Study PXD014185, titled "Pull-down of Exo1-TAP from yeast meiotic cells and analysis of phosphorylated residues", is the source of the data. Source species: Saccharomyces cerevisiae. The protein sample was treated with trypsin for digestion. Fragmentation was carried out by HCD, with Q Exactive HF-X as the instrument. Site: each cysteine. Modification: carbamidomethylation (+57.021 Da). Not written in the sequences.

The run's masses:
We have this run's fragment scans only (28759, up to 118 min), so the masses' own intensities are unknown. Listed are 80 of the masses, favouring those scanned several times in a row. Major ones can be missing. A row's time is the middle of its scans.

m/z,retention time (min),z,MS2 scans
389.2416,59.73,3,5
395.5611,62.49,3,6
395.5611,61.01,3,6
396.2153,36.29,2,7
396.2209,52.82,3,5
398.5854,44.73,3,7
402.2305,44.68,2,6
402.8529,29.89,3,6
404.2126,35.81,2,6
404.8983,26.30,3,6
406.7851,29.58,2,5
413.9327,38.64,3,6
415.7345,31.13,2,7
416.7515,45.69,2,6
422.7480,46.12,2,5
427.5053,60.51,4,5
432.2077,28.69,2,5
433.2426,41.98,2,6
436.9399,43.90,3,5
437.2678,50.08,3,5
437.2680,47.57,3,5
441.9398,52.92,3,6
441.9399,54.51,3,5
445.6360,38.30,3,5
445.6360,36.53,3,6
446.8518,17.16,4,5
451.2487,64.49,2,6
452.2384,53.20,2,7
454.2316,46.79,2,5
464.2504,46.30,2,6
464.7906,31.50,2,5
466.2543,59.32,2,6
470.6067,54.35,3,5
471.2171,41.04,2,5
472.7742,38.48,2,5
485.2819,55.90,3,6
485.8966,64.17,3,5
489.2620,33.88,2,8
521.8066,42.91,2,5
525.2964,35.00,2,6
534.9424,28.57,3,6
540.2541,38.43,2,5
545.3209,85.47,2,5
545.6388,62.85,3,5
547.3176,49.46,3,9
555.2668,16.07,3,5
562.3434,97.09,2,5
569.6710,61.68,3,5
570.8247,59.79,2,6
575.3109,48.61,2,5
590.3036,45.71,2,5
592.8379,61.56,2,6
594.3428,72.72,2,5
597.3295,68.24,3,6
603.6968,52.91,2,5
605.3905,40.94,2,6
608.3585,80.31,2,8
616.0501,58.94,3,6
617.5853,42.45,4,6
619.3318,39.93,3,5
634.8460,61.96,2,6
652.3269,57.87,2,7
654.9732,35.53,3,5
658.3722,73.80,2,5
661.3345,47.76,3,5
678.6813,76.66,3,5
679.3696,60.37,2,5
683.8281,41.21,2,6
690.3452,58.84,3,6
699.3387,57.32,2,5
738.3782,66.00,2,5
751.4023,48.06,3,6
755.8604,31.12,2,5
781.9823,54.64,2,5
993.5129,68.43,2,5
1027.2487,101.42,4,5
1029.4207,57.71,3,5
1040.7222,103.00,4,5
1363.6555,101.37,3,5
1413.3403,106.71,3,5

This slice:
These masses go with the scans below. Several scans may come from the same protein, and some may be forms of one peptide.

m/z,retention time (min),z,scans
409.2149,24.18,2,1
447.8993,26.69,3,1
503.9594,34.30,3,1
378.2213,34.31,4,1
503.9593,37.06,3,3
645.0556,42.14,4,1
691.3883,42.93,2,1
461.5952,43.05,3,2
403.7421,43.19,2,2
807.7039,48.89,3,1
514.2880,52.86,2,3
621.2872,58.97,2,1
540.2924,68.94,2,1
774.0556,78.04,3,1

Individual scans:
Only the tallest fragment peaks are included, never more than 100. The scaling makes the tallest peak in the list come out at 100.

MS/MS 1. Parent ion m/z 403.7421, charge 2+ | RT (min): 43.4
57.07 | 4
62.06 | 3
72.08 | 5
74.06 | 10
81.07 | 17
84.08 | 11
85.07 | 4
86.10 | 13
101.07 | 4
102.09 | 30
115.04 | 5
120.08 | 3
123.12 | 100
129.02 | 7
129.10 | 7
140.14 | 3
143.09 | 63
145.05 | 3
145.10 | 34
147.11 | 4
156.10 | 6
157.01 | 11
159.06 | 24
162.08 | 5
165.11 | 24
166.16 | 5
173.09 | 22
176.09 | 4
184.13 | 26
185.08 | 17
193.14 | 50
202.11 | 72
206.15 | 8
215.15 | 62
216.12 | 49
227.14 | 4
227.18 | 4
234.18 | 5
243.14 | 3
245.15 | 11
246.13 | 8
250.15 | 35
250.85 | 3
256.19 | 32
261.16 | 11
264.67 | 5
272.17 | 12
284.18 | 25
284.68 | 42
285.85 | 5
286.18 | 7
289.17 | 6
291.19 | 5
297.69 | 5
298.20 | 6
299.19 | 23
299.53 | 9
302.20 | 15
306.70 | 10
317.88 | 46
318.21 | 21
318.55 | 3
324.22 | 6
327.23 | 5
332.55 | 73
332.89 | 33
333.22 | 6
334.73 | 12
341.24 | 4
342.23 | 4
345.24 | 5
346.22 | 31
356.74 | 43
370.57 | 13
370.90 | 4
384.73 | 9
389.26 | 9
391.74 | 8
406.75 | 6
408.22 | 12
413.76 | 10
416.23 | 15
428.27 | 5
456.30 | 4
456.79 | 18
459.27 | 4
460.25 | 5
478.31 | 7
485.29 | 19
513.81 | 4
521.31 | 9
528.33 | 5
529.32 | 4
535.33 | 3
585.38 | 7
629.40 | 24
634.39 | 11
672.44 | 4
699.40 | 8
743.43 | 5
Ion assignments: 147.11 -> y1 +K, 261.16 -> y2 +N, 408.22 -> y3 +F, 521.31 -> y4 +L, 634.39 -> y5 +L, 173.09 -> b2 +TA, 129.10 -> y1-H2O, 243.14 -> y2-H2O, 74.06 -> a1, 145.10 -> a2, 84.08 -> K-NH3 immonium, 86.10 -> L/I immonium, 120.08 -> F immonium
Match: TALLFNK
Conf.: high, 90%
Source protein: Protein RED1 (RED1, P14291)

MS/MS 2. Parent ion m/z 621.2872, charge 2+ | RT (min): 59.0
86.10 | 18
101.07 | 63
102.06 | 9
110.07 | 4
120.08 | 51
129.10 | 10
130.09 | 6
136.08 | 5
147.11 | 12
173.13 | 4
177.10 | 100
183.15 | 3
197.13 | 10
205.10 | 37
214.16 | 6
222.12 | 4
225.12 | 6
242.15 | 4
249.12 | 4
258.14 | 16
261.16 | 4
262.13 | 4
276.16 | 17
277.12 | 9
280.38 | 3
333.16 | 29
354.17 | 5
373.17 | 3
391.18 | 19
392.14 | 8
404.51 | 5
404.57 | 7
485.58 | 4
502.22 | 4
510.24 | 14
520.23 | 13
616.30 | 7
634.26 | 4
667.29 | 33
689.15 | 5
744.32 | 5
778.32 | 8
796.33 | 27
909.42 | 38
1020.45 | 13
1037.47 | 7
Ion assignments: 147.11 -> y1 +K, 391.18 -> y3 +DE, 520.23 -> y4 +E, 667.29 -> y5 +F, 796.33 -> y6 +E, 909.42 -> y7 +L, 1037.47 -> y8 +Q, 205.10 -> b2 +GF, 333.16 -> b3 +Q, 129.10 -> y1-H2O, 130.09 -> y1-NH3, 258.14 -> y2-H2O, 373.17 -> y3-H2O, 502.22 -> y4-H2O, 778.32 -> y6-H2O, 1020.45 -> y8-NH3, 510.24 -> y8-H2O++, 177.10 -> a2, 214.16 -> internal QL-CO, 242.15 -> internal QL, 249.12 -> internal EF-CO, 277.12 -> internal EF, 392.14 -> internal FED, 86.10 -> L/I immonium, 101.07 -> Q immonium, 102.06 -> E immonium, 120.08 -> F immonium
Match: GFQLEFEDEK
Conf.: very high, 99%
Source protein: Protein RED1 (RED1, P14291)

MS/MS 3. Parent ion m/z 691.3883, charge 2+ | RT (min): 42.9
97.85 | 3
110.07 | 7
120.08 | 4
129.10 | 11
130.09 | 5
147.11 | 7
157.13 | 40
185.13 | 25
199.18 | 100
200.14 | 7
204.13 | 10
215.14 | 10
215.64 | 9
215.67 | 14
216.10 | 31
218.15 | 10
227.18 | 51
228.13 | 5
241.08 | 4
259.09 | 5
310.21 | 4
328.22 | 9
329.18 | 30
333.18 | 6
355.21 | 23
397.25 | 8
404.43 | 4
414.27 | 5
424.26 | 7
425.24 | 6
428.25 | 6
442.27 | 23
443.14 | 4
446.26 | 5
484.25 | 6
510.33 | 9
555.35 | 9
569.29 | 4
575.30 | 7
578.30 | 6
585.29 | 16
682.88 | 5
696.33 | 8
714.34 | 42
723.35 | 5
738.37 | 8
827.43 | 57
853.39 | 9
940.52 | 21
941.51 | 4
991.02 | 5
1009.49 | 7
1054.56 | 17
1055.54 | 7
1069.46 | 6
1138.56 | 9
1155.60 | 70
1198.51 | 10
Ion assignments: 147.11 -> y1 +K, 218.15 -> y2 +A, 355.21 -> y3 +H, 484.25 -> y4 +E, 585.29 -> y5 +T, 714.34 -> y6 +E, 827.43 -> y7 +I, 940.52 -> y8 +L, 1054.56 -> y9 +N, 1155.60 -> y10 +T, 578.30 -> y10++, 227.18 -> b2 +II, 328.22 -> b3 +T, 442.27 -> b4 +N, 555.35 -> b5 +L, 129.10 -> y1-H2O, 130.09 -> y1-NH3, 200.14 -> y2-H2O, 696.33 -> y6-H2O, 1138.56 -> y10-NH3, 569.29 -> y10-H2O++, 310.21 -> b3-H2O, 424.26 -> b4-H2O, 425.24 -> b4-NH3, 199.18 -> a2, 414.27 -> a4, 682.88 -> parent-NH3++, 215.14 -> internal IT, 216.10 -> internal TN, 228.13 -> internal NL, 329.18 -> internal ITN, 110.07 -> H immonium
Match: IITNLIETEHAK
Conf.: very high, 99%
Source protein: Protein RED1 (RED1, P14291)

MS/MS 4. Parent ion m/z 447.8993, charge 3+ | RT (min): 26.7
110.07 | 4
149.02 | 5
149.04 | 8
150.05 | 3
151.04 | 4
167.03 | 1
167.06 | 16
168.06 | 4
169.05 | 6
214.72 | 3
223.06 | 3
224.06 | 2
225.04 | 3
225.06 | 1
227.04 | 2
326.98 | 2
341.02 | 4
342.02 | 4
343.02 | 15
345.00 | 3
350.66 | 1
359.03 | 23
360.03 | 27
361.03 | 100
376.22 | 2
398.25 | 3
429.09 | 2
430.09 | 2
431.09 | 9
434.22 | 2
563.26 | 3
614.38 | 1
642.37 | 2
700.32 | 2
Ion assignments: 434.22 -> y3 +CVR, 563.26 -> y4 +E, 700.32 -> y5 +H, 350.66 -> y5++, 398.25 -> b3 +LRQ, 642.37 -> b5 +PF, 614.38 -> a5, 110.07 -> H immonium
Match: LRQPFHECVR
Conf.: high, 90%
Source protein: Protein RED1 (RED1, P14291)

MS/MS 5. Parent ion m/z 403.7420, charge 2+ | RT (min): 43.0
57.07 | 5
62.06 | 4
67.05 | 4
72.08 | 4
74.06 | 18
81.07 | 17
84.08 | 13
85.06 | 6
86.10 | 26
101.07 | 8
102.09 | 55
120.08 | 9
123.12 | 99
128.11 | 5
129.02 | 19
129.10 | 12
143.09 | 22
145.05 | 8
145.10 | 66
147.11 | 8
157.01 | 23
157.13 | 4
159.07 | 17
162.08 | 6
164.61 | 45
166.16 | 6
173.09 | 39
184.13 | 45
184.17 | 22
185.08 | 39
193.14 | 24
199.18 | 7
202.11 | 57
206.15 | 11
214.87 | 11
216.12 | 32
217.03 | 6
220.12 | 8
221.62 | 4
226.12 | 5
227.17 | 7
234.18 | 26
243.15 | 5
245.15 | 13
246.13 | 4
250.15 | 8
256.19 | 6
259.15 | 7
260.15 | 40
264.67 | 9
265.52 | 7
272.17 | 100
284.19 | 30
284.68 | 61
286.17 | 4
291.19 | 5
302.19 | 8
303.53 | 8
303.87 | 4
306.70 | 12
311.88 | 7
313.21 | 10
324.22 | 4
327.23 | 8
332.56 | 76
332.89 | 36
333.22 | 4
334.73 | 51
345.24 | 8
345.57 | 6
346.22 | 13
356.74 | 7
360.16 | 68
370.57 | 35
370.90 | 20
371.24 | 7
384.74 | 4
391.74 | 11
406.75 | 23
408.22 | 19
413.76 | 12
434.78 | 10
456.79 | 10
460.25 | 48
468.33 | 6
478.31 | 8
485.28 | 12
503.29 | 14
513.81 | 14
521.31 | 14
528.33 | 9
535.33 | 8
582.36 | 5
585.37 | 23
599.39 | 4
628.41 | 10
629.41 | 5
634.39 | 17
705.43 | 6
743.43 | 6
Same precursor as scan 1 and at about the same time. Shared peaks include that scan's b2, y1, y3, y4 and y5.
Ion assignments: 147.11 -> y1 +K, 408.22 -> y3 +FN, 521.31 -> y4 +L, 634.39 -> y5 +L, 705.43 -> y6 +A, 173.09 -> b2 +TA, 286.17 -> b3 +L, 129.10 -> y1-H2O, 243.15 -> y2-H2O, 503.29 -> y4-H2O, 74.06 -> a1, 145.10 -> a2, 84.08 -> K-NH3 immonium, 86.10 -> L/I immonium, 120.08 -> F immonium
Match: TALLFNK
Conf.: high, 90%
Source protein: Protein RED1 (RED1, P14291)

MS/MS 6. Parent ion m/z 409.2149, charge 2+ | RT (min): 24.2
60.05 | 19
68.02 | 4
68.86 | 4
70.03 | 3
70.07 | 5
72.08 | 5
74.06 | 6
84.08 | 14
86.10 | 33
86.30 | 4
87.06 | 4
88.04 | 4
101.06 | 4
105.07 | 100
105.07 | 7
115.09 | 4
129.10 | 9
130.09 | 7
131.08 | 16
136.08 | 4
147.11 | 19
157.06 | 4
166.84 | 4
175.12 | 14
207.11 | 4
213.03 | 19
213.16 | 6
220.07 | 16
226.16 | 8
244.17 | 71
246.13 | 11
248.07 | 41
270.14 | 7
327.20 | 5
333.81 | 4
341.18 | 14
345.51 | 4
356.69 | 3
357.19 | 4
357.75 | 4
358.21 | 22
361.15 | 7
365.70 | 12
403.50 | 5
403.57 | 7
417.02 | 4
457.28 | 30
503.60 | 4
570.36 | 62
Ion assignments: 147.11 -> y1 +K, 244.17 -> y2 +P, 358.21 -> y3 +N, 457.28 -> y4 +V, 570.36 -> y5 +L, 365.70 -> y6++ +C, 248.07 -> b2 +SC, 361.15 -> b3 +L, 129.10 -> y1-H2O, 130.09 -> y1-NH3, 226.16 -> y2-H2O, 341.18 -> y3-NH3, 60.05 -> a1, 220.07 -> a2, 213.16 -> internal LV, 327.20 -> internal LVN, 70.07 -> P immonium, 72.08 -> V immonium, 84.08 -> K-NH3 immonium, 86.10 -> L/I immonium, 87.06 -> N immonium
Match: SCLVNPK
Conf.: very high, 99%
Source protein: Protein RED1 (RED1, P14291)

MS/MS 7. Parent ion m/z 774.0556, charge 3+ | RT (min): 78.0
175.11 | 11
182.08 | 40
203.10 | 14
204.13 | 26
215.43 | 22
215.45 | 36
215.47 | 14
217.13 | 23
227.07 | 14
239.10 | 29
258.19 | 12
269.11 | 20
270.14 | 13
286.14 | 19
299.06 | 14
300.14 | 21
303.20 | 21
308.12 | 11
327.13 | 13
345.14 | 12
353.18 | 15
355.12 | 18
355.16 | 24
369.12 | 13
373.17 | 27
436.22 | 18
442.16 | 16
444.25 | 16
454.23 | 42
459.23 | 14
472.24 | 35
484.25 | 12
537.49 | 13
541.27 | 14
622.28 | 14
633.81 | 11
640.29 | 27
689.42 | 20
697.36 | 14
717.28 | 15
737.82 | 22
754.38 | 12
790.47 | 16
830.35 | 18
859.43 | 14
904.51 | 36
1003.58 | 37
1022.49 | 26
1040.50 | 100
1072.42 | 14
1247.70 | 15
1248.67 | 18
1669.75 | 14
Ion assignments: 204.13 -> y2 +GK, 303.20 -> y3 +V, 689.42 -> y7, 790.47 -> y8 +T, 904.51 -> y9 +N, 1003.58 -> y10 +V, 1247.70 -> y12 +PF, 717.28 -> b6, 830.35 -> b7 +I, 444.25 -> y9-NH3++, 227.07 -> b2-H2O, 355.12 -> b3-H2O, 442.16 -> b4-H2O, 345.14 -> a3, 484.25 -> internal QIQN
Match: EDQSEQIQNPFVNTSSLVVGK as its M+1 isotope
Conf.: high, 90%
Source protein: Protein RED1 (RED1, P14291)

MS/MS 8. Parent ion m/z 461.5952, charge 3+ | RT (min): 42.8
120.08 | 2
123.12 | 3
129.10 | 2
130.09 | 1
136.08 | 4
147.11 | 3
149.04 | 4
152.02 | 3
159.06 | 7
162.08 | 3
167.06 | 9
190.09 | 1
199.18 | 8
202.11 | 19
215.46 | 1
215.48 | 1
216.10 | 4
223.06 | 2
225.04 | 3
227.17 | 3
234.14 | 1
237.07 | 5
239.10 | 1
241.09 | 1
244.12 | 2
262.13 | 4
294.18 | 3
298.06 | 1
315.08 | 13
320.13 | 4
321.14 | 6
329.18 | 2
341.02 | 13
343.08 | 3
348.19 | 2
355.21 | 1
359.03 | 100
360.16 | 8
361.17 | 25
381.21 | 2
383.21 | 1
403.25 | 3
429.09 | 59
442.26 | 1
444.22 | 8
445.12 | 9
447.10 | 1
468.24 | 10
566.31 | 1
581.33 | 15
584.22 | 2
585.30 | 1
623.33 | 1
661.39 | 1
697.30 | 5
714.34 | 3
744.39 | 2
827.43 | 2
Ion assignments: 147.11 -> y1 +K, 355.21 -> y3 +HA, 585.30 -> y5 +TE, 714.34 -> y6 +E, 827.43 -> y7 +I, 227.17 -> b2 +II, 442.26 -> b4 +TN, 129.10 -> y1-H2O, 130.09 -> y1-NH3, 199.18 -> a2
Match: IITNLIETEHAK as its M+1 isotope
Conf.: high, 90%
Source protein: Protein RED1 (RED1, P14291)

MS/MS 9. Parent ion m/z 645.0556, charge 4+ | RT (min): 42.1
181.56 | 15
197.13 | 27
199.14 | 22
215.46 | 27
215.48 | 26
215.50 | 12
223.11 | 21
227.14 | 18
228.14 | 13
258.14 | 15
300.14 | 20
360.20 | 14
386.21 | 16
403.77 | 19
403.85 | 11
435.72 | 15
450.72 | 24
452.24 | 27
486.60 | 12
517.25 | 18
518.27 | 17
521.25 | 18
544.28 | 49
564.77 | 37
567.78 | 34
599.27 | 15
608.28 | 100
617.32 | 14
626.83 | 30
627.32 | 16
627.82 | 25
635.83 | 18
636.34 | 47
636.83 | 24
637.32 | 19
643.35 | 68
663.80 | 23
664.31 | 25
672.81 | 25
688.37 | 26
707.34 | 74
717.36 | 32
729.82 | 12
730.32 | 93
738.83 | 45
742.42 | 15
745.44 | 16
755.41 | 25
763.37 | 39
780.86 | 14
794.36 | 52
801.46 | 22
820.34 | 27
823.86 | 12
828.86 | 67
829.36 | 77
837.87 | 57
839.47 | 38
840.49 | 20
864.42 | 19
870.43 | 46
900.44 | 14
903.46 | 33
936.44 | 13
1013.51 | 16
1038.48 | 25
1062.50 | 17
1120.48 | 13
Ion assignments: 521.25 -> y4, 608.28 -> y5 +S, 707.34 -> y6 +V, 903.46 -> y8 +PV, 452.24 -> y8++, 386.21 -> b3 +RQT, 664.31 -> b5 +DY, 763.37 -> b6 +V, 900.44 -> b7 +H, 450.72 -> b7++, 1013.51 -> b8 +I, 564.77 -> b9++ +D, 672.81 -> b11++ +SE, 730.32 -> b12++ +D, 794.36 -> b13++ +Q, 837.87 -> b14++ +S, 544.28 -> y5-CH4SO, 643.35 -> y6-CH4SO, 742.42 -> y7-CH4SO, 839.47 -> y8-CH4SO, 663.80 -> b11-H2O++, 828.86 -> b14-H2O++, 829.36 -> b14-NH3++, 197.13 -> internal PV, 199.14 -> internal VV, 258.14 -> internal VSA
Match: RQTDYVHIDSEDQSPVVSAQM(ox)R
Conf.: very high, 99%
Source protein: Protein RED1 (RED1, P14291)

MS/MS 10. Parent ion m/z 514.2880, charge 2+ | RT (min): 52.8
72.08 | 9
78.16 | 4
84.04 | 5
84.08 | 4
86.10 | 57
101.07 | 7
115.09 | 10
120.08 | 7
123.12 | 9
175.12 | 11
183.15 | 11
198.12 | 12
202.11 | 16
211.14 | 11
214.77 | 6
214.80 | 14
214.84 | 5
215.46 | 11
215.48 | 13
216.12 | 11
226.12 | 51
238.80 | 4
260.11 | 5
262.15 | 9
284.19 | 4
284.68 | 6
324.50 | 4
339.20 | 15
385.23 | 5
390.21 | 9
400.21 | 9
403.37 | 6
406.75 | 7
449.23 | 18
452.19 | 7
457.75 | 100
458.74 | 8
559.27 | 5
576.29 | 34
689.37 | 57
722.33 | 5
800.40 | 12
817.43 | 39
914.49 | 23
Ion assignments: 175.12 -> y1 +R, 262.15 -> y2 +S, 390.21 -> y3 +Q, 576.29 -> y4 +W, 689.37 -> y5 +L, 817.43 -> y6 +Q, 914.49 -> y7 +P, 457.75 -> y7++, 211.14 -> b2 +IP, 339.20 -> b3 +Q, 800.40 -> y6-NH3, 400.21 -> y6-H2O++, 449.23 -> y7-NH3++, 183.15 -> a2, 198.12 -> internal PQ-CO, 226.12 -> internal PQ, 84.04 -> Q-NH3 immonium, 86.10 -> L/I immonium, 101.07 -> Q immonium
Match: IPQLWQSR
Conf.: very high, 99%
Source protein: Protein RED1 (RED1, P14291)

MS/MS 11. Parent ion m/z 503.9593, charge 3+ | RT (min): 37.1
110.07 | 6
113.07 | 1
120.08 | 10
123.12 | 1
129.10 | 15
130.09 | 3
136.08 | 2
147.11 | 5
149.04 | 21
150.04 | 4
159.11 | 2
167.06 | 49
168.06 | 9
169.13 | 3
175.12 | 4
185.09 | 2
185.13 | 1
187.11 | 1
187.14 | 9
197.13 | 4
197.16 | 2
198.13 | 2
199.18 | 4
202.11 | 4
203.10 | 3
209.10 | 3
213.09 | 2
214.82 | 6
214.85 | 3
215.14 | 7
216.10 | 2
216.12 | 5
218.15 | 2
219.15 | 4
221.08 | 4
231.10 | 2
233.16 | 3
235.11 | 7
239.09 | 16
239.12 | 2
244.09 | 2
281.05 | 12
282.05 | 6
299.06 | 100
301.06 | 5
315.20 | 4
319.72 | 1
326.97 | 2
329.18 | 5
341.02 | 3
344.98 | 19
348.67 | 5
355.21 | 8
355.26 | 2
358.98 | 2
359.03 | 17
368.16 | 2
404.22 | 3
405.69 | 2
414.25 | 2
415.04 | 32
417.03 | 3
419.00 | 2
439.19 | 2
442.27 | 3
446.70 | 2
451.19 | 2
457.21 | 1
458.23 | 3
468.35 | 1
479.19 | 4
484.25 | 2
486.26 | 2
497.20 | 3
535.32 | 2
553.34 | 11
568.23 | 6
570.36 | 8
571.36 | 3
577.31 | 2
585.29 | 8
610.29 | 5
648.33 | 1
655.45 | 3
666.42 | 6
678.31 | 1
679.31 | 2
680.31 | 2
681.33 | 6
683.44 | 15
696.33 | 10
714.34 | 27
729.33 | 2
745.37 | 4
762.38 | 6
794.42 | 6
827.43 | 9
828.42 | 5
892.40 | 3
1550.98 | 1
Compared with scan 3, this peptide measures about 128.09 Da heavier. The peaks in common include that scan's y1, y2, y3, y4, y5, y6 and y7. Moved by the same mass: that scan's b4 to 570.36 (b5 here), b5 to 683.44 (b6 here).
Ion assignments: 147.11 -> y1 +K, 218.15 -> y2 +A, 355.21 -> y3 +H, 484.25 -> y4 +E, 585.29 -> y5 +T, 714.34 -> y6 +E, 827.43 -> y7 +I, 570.36 -> b5, 683.44 -> b6 +L, 129.10 -> y1-H2O, 130.09 -> y1-NH3, 696.33 -> y6-H2O, 348.67 -> y6-H2O++, 169.13 -> b3-H2O++, 553.34 -> b5-NH3, 666.42 -> b6-NH3, 655.45 -> a6, 110.07 -> H immonium
Match: KIITNLIETEHAK
Conf.: very high, 99%
Source protein: Protein RED1 (RED1, P14291)

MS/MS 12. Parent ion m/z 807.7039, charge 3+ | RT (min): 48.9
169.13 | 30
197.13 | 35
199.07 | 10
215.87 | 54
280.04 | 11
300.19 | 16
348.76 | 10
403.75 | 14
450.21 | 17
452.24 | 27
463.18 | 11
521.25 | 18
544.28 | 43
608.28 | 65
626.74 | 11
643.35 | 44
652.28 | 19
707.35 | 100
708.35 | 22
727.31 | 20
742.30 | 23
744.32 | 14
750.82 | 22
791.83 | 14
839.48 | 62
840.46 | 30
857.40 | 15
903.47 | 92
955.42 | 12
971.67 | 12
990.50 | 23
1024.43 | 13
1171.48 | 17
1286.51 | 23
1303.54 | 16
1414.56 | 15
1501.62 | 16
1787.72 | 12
Against scan 9, this peptide measures about 156.10 Da lighter. The peaks in common include that scan's y4, y5, y6, y8 and y8++. Moved by the same mass, divided by the ion's charge: that scan's b8 to 857.40 (b7 here), b12++ to 652.28 (b11++ here).
Ion assignments: 450.21 -> y3 +QM(ox)R, 521.25 -> y4 +A, 608.28 -> y5 +S, 707.35 -> y6 +V, 903.47 -> y8 +PV, 452.24 -> y8++, 990.50 -> y9 +S, 857.40 -> b7, 1303.54 -> b11, 652.28 -> b11++, 544.28 -> y5-CH4SO, 643.35 -> y6-CH4SO, 727.31 -> b6-NH3, 955.42 -> b8-NH3, 1171.48 -> b10-NH3, 1286.51 -> b11-NH3, 1414.56 -> b12-NH3, 1501.62 -> b13-NH3, 750.82 -> b13-H2O++, 169.13 -> internal PV-CO, 197.13 -> internal PV
Match: QTDYVHIDSEDQSPVVSAQM(ox)R
Conf.: high, 90%
Source protein: Protein RED1 (RED1, P14291)

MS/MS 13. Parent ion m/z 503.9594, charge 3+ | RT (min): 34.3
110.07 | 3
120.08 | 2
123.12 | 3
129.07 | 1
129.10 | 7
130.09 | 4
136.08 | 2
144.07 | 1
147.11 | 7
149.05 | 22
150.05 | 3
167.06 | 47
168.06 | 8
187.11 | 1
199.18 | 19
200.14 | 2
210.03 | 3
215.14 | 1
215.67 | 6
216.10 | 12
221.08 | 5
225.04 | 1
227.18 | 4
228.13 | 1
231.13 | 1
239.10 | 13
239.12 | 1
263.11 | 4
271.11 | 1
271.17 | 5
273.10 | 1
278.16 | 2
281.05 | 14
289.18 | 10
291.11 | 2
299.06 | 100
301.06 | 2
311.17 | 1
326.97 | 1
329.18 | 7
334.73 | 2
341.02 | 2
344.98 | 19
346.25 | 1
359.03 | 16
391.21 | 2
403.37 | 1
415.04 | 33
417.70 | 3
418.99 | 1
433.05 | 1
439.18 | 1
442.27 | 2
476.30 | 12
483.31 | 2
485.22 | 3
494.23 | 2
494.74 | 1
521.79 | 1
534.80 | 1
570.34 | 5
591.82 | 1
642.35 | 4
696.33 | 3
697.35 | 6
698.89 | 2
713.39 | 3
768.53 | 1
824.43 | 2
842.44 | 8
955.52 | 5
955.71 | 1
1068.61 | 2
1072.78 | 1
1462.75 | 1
Compared with scan 3, the neutral mass is about 128.09 Da heavier. The peaks in common include that scan's b2, b4 and y1. Moved by the same mass: scan 3's y2 to 346.25 (y3 here), y3 to 483.31 (y4 here), y5 to 713.39 (y6 here), y6 to 842.44 (y7 here), y7 to 955.52 (y8 here).
Ion assignments: 147.11 -> y1 +K, 346.25 -> y3 +AK, 483.31 -> y4 +H, 713.39 -> y6 +TE, 842.44 -> y7 +E, 955.52 -> y8 +I, 1068.61 -> y9 +L, 534.80 -> y9++, 591.82 -> y10++ +N, 642.35 -> y11++ +T, 698.89 -> y12++ +I, 227.18 -> b2 +II, 442.27 -> b4 +TN, 129.10 -> y1-H2O, 130.09 -> y1-NH3, 824.43 -> y7-H2O, 199.18 -> a2, 110.07 -> H immonium
Match: IITNLIETEHAKK
Conf.: high, 90%
Source protein: Protein RED1 (RED1, P14291)

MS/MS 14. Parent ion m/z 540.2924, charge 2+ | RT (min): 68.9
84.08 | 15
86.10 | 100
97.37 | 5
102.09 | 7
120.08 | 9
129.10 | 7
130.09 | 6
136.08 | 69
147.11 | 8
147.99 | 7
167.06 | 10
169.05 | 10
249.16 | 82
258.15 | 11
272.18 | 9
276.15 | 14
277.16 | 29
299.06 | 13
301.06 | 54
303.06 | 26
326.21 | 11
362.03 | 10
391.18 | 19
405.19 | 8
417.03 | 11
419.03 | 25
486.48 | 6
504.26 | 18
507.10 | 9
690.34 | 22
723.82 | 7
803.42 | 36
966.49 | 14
Ion assignments: 147.11 -> y1 +K, 276.15 -> y2 +E, 391.18 -> y3 +D, 504.26 -> y4 +L, 690.34 -> y5 +W, 803.42 -> y6 +L, 966.49 -> y7 +Y, 277.16 -> b2 +IY, 129.10 -> y1-H2O, 130.09 -> y1-NH3, 258.15 -> y2-H2O, 249.16 -> a2, 84.08 -> K-NH3 immonium, 86.10 -> L/I immonium, 136.08 -> Y immonium
Match: IYLWLDEK
Conf.: very high, 99%
Source protein: Protein RED1 (RED1, P14291)

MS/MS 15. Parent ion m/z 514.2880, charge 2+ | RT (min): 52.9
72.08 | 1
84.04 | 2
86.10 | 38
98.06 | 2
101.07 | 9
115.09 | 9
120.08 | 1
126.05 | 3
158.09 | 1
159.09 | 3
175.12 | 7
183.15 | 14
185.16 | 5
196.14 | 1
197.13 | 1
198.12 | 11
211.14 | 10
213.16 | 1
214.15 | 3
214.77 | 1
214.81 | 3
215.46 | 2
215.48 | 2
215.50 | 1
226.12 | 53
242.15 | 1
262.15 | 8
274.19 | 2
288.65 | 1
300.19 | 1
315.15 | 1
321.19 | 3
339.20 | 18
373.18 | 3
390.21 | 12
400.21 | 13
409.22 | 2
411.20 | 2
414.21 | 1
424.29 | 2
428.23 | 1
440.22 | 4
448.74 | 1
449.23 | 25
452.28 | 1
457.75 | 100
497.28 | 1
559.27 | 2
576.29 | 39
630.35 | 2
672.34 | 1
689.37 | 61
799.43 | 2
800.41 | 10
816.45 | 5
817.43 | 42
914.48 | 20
The same precursor as scan 10 and at about the same time. The peaks in common include that scan's y1, y2, y3, y4, y5, y6, y7 and y7++.
Ion assignments: 175.12 -> y1 +R, 262.15 -> y2 +S, 390.21 -> y3 +Q, 576.29 -> y4 +W, 288.65 -> y4++, 689.37 -> y5 +L, 817.43 -> y6 +Q, 409.22 -> y6++, 914.48 -> y7 +P, 457.75 -> y7++, 211.14 -> b2 +IP, 339.20 -> b3 +Q, 452.28 -> b4 +L, 158.09 -> y1-NH3, 373.18 -> y3-NH3, 559.27 -> y4-NH3, 672.34 -> y5-NH3, 799.43 -> y6-H2O, 800.41 -> y6-NH3, 400.21 -> y6-H2O++, 448.74 -> y7-H2O++, 449.23 -> y7-NH3++, 321.19 -> b3-H2O, 183.15 -> a2, 424.29 -> a4, 198.12 -> internal PQ-CO, 214.15 -> internal QL-CO, 226.12 -> internal PQ, 242.15 -> internal QL, 315.15 -> internal WQ, 428.23 -> internal QLW, 84.04 -> Q-NH3 immonium, 86.10 -> L/I immonium, 101.07 -> Q immonium, 159.09 -> W immonium
Match: IPQLWQSR
Conf.: very high, 99%
Source protein: Protein RED1 (RED1, P14291)

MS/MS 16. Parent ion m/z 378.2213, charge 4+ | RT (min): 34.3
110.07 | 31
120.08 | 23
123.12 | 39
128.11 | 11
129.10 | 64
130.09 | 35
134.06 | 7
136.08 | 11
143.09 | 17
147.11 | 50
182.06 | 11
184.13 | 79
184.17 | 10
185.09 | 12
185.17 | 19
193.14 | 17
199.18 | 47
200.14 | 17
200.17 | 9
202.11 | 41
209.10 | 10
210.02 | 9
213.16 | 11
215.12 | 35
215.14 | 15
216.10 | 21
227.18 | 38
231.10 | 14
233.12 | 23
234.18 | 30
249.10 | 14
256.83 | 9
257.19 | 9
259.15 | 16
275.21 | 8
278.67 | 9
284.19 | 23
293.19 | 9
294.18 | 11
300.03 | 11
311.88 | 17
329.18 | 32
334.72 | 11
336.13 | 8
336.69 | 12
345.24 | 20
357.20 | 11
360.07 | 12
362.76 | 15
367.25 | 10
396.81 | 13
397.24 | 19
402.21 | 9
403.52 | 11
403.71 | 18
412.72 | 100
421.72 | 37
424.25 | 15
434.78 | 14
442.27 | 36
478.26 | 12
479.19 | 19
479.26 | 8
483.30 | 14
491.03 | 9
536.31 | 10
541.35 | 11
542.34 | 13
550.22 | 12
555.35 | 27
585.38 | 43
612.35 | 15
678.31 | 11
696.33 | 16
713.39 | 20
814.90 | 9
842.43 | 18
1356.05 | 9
The same neutral mass as scan 13, at another charge and at about the same time. Shared peaks include that scan's b2, b4, y1, y4, y6 and y7.
Ion assignments: 147.11 -> y1 +K, 275.21 -> y2 +K, 483.30 -> y4 +HA, 612.35 -> y5 +E, 713.39 -> y6 +T, 357.20 -> y6++, 842.43 -> y7 +E, 421.72 -> y7++, 478.26 -> y8++ +I, 227.18 -> b2 +II, 442.27 -> b4 +TN, 555.35 -> b5 +L, 129.10 -> y1-H2O, 130.09 -> y1-NH3, 412.72 -> y7-H2O++, 424.25 -> b4-H2O, 199.18 -> a2, 329.18 -> internal ITN, 110.07 -> H immonium
Match: IITNLIETEHAKK
Conf.: very high, 99%
Source protein: Protein RED1 (RED1, P14291)

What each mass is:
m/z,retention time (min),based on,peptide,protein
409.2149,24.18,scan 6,SCLVNPK,RED1
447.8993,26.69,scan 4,LRQPFHECVR,RED1
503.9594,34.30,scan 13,IITNLIETEHAKK,RED1
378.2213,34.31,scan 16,IITNLIETEHAKK,RED1
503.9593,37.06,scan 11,KIITNLIETEHAK,RED1
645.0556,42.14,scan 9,RQTDYVHIDSEDQSPVVSAQM(ox)R,RED1
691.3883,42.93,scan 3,IITNLIETEHAK,RED1
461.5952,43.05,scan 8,IITNLIETEHAK as its M+1 isotope,RED1
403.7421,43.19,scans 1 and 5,TALLFNK,RED1
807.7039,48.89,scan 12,QTDYVHIDSEDQSPVVSAQM(ox)R,RED1
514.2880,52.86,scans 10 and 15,IPQLWQSR,RED1
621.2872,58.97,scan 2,GFQLEFEDEK,RED1
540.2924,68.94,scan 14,IYLWLDEK,RED1
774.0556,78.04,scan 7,EDQSEQIQNPFVNTSSLVVGK as its M+1 isotope,RED1

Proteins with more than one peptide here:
- Scans 1, 2, 3, 4, 5, 6, 7, 8, 9, 10, 11, 12, 13, 14, 15 and 16: 12 peptides of Protein RED1 (RED1, P14291). These scans cover residues 136-149, 187-194, 270-277, 301-310, 316-322, 325-334, 456-477 and 503-530 of its 827 residues.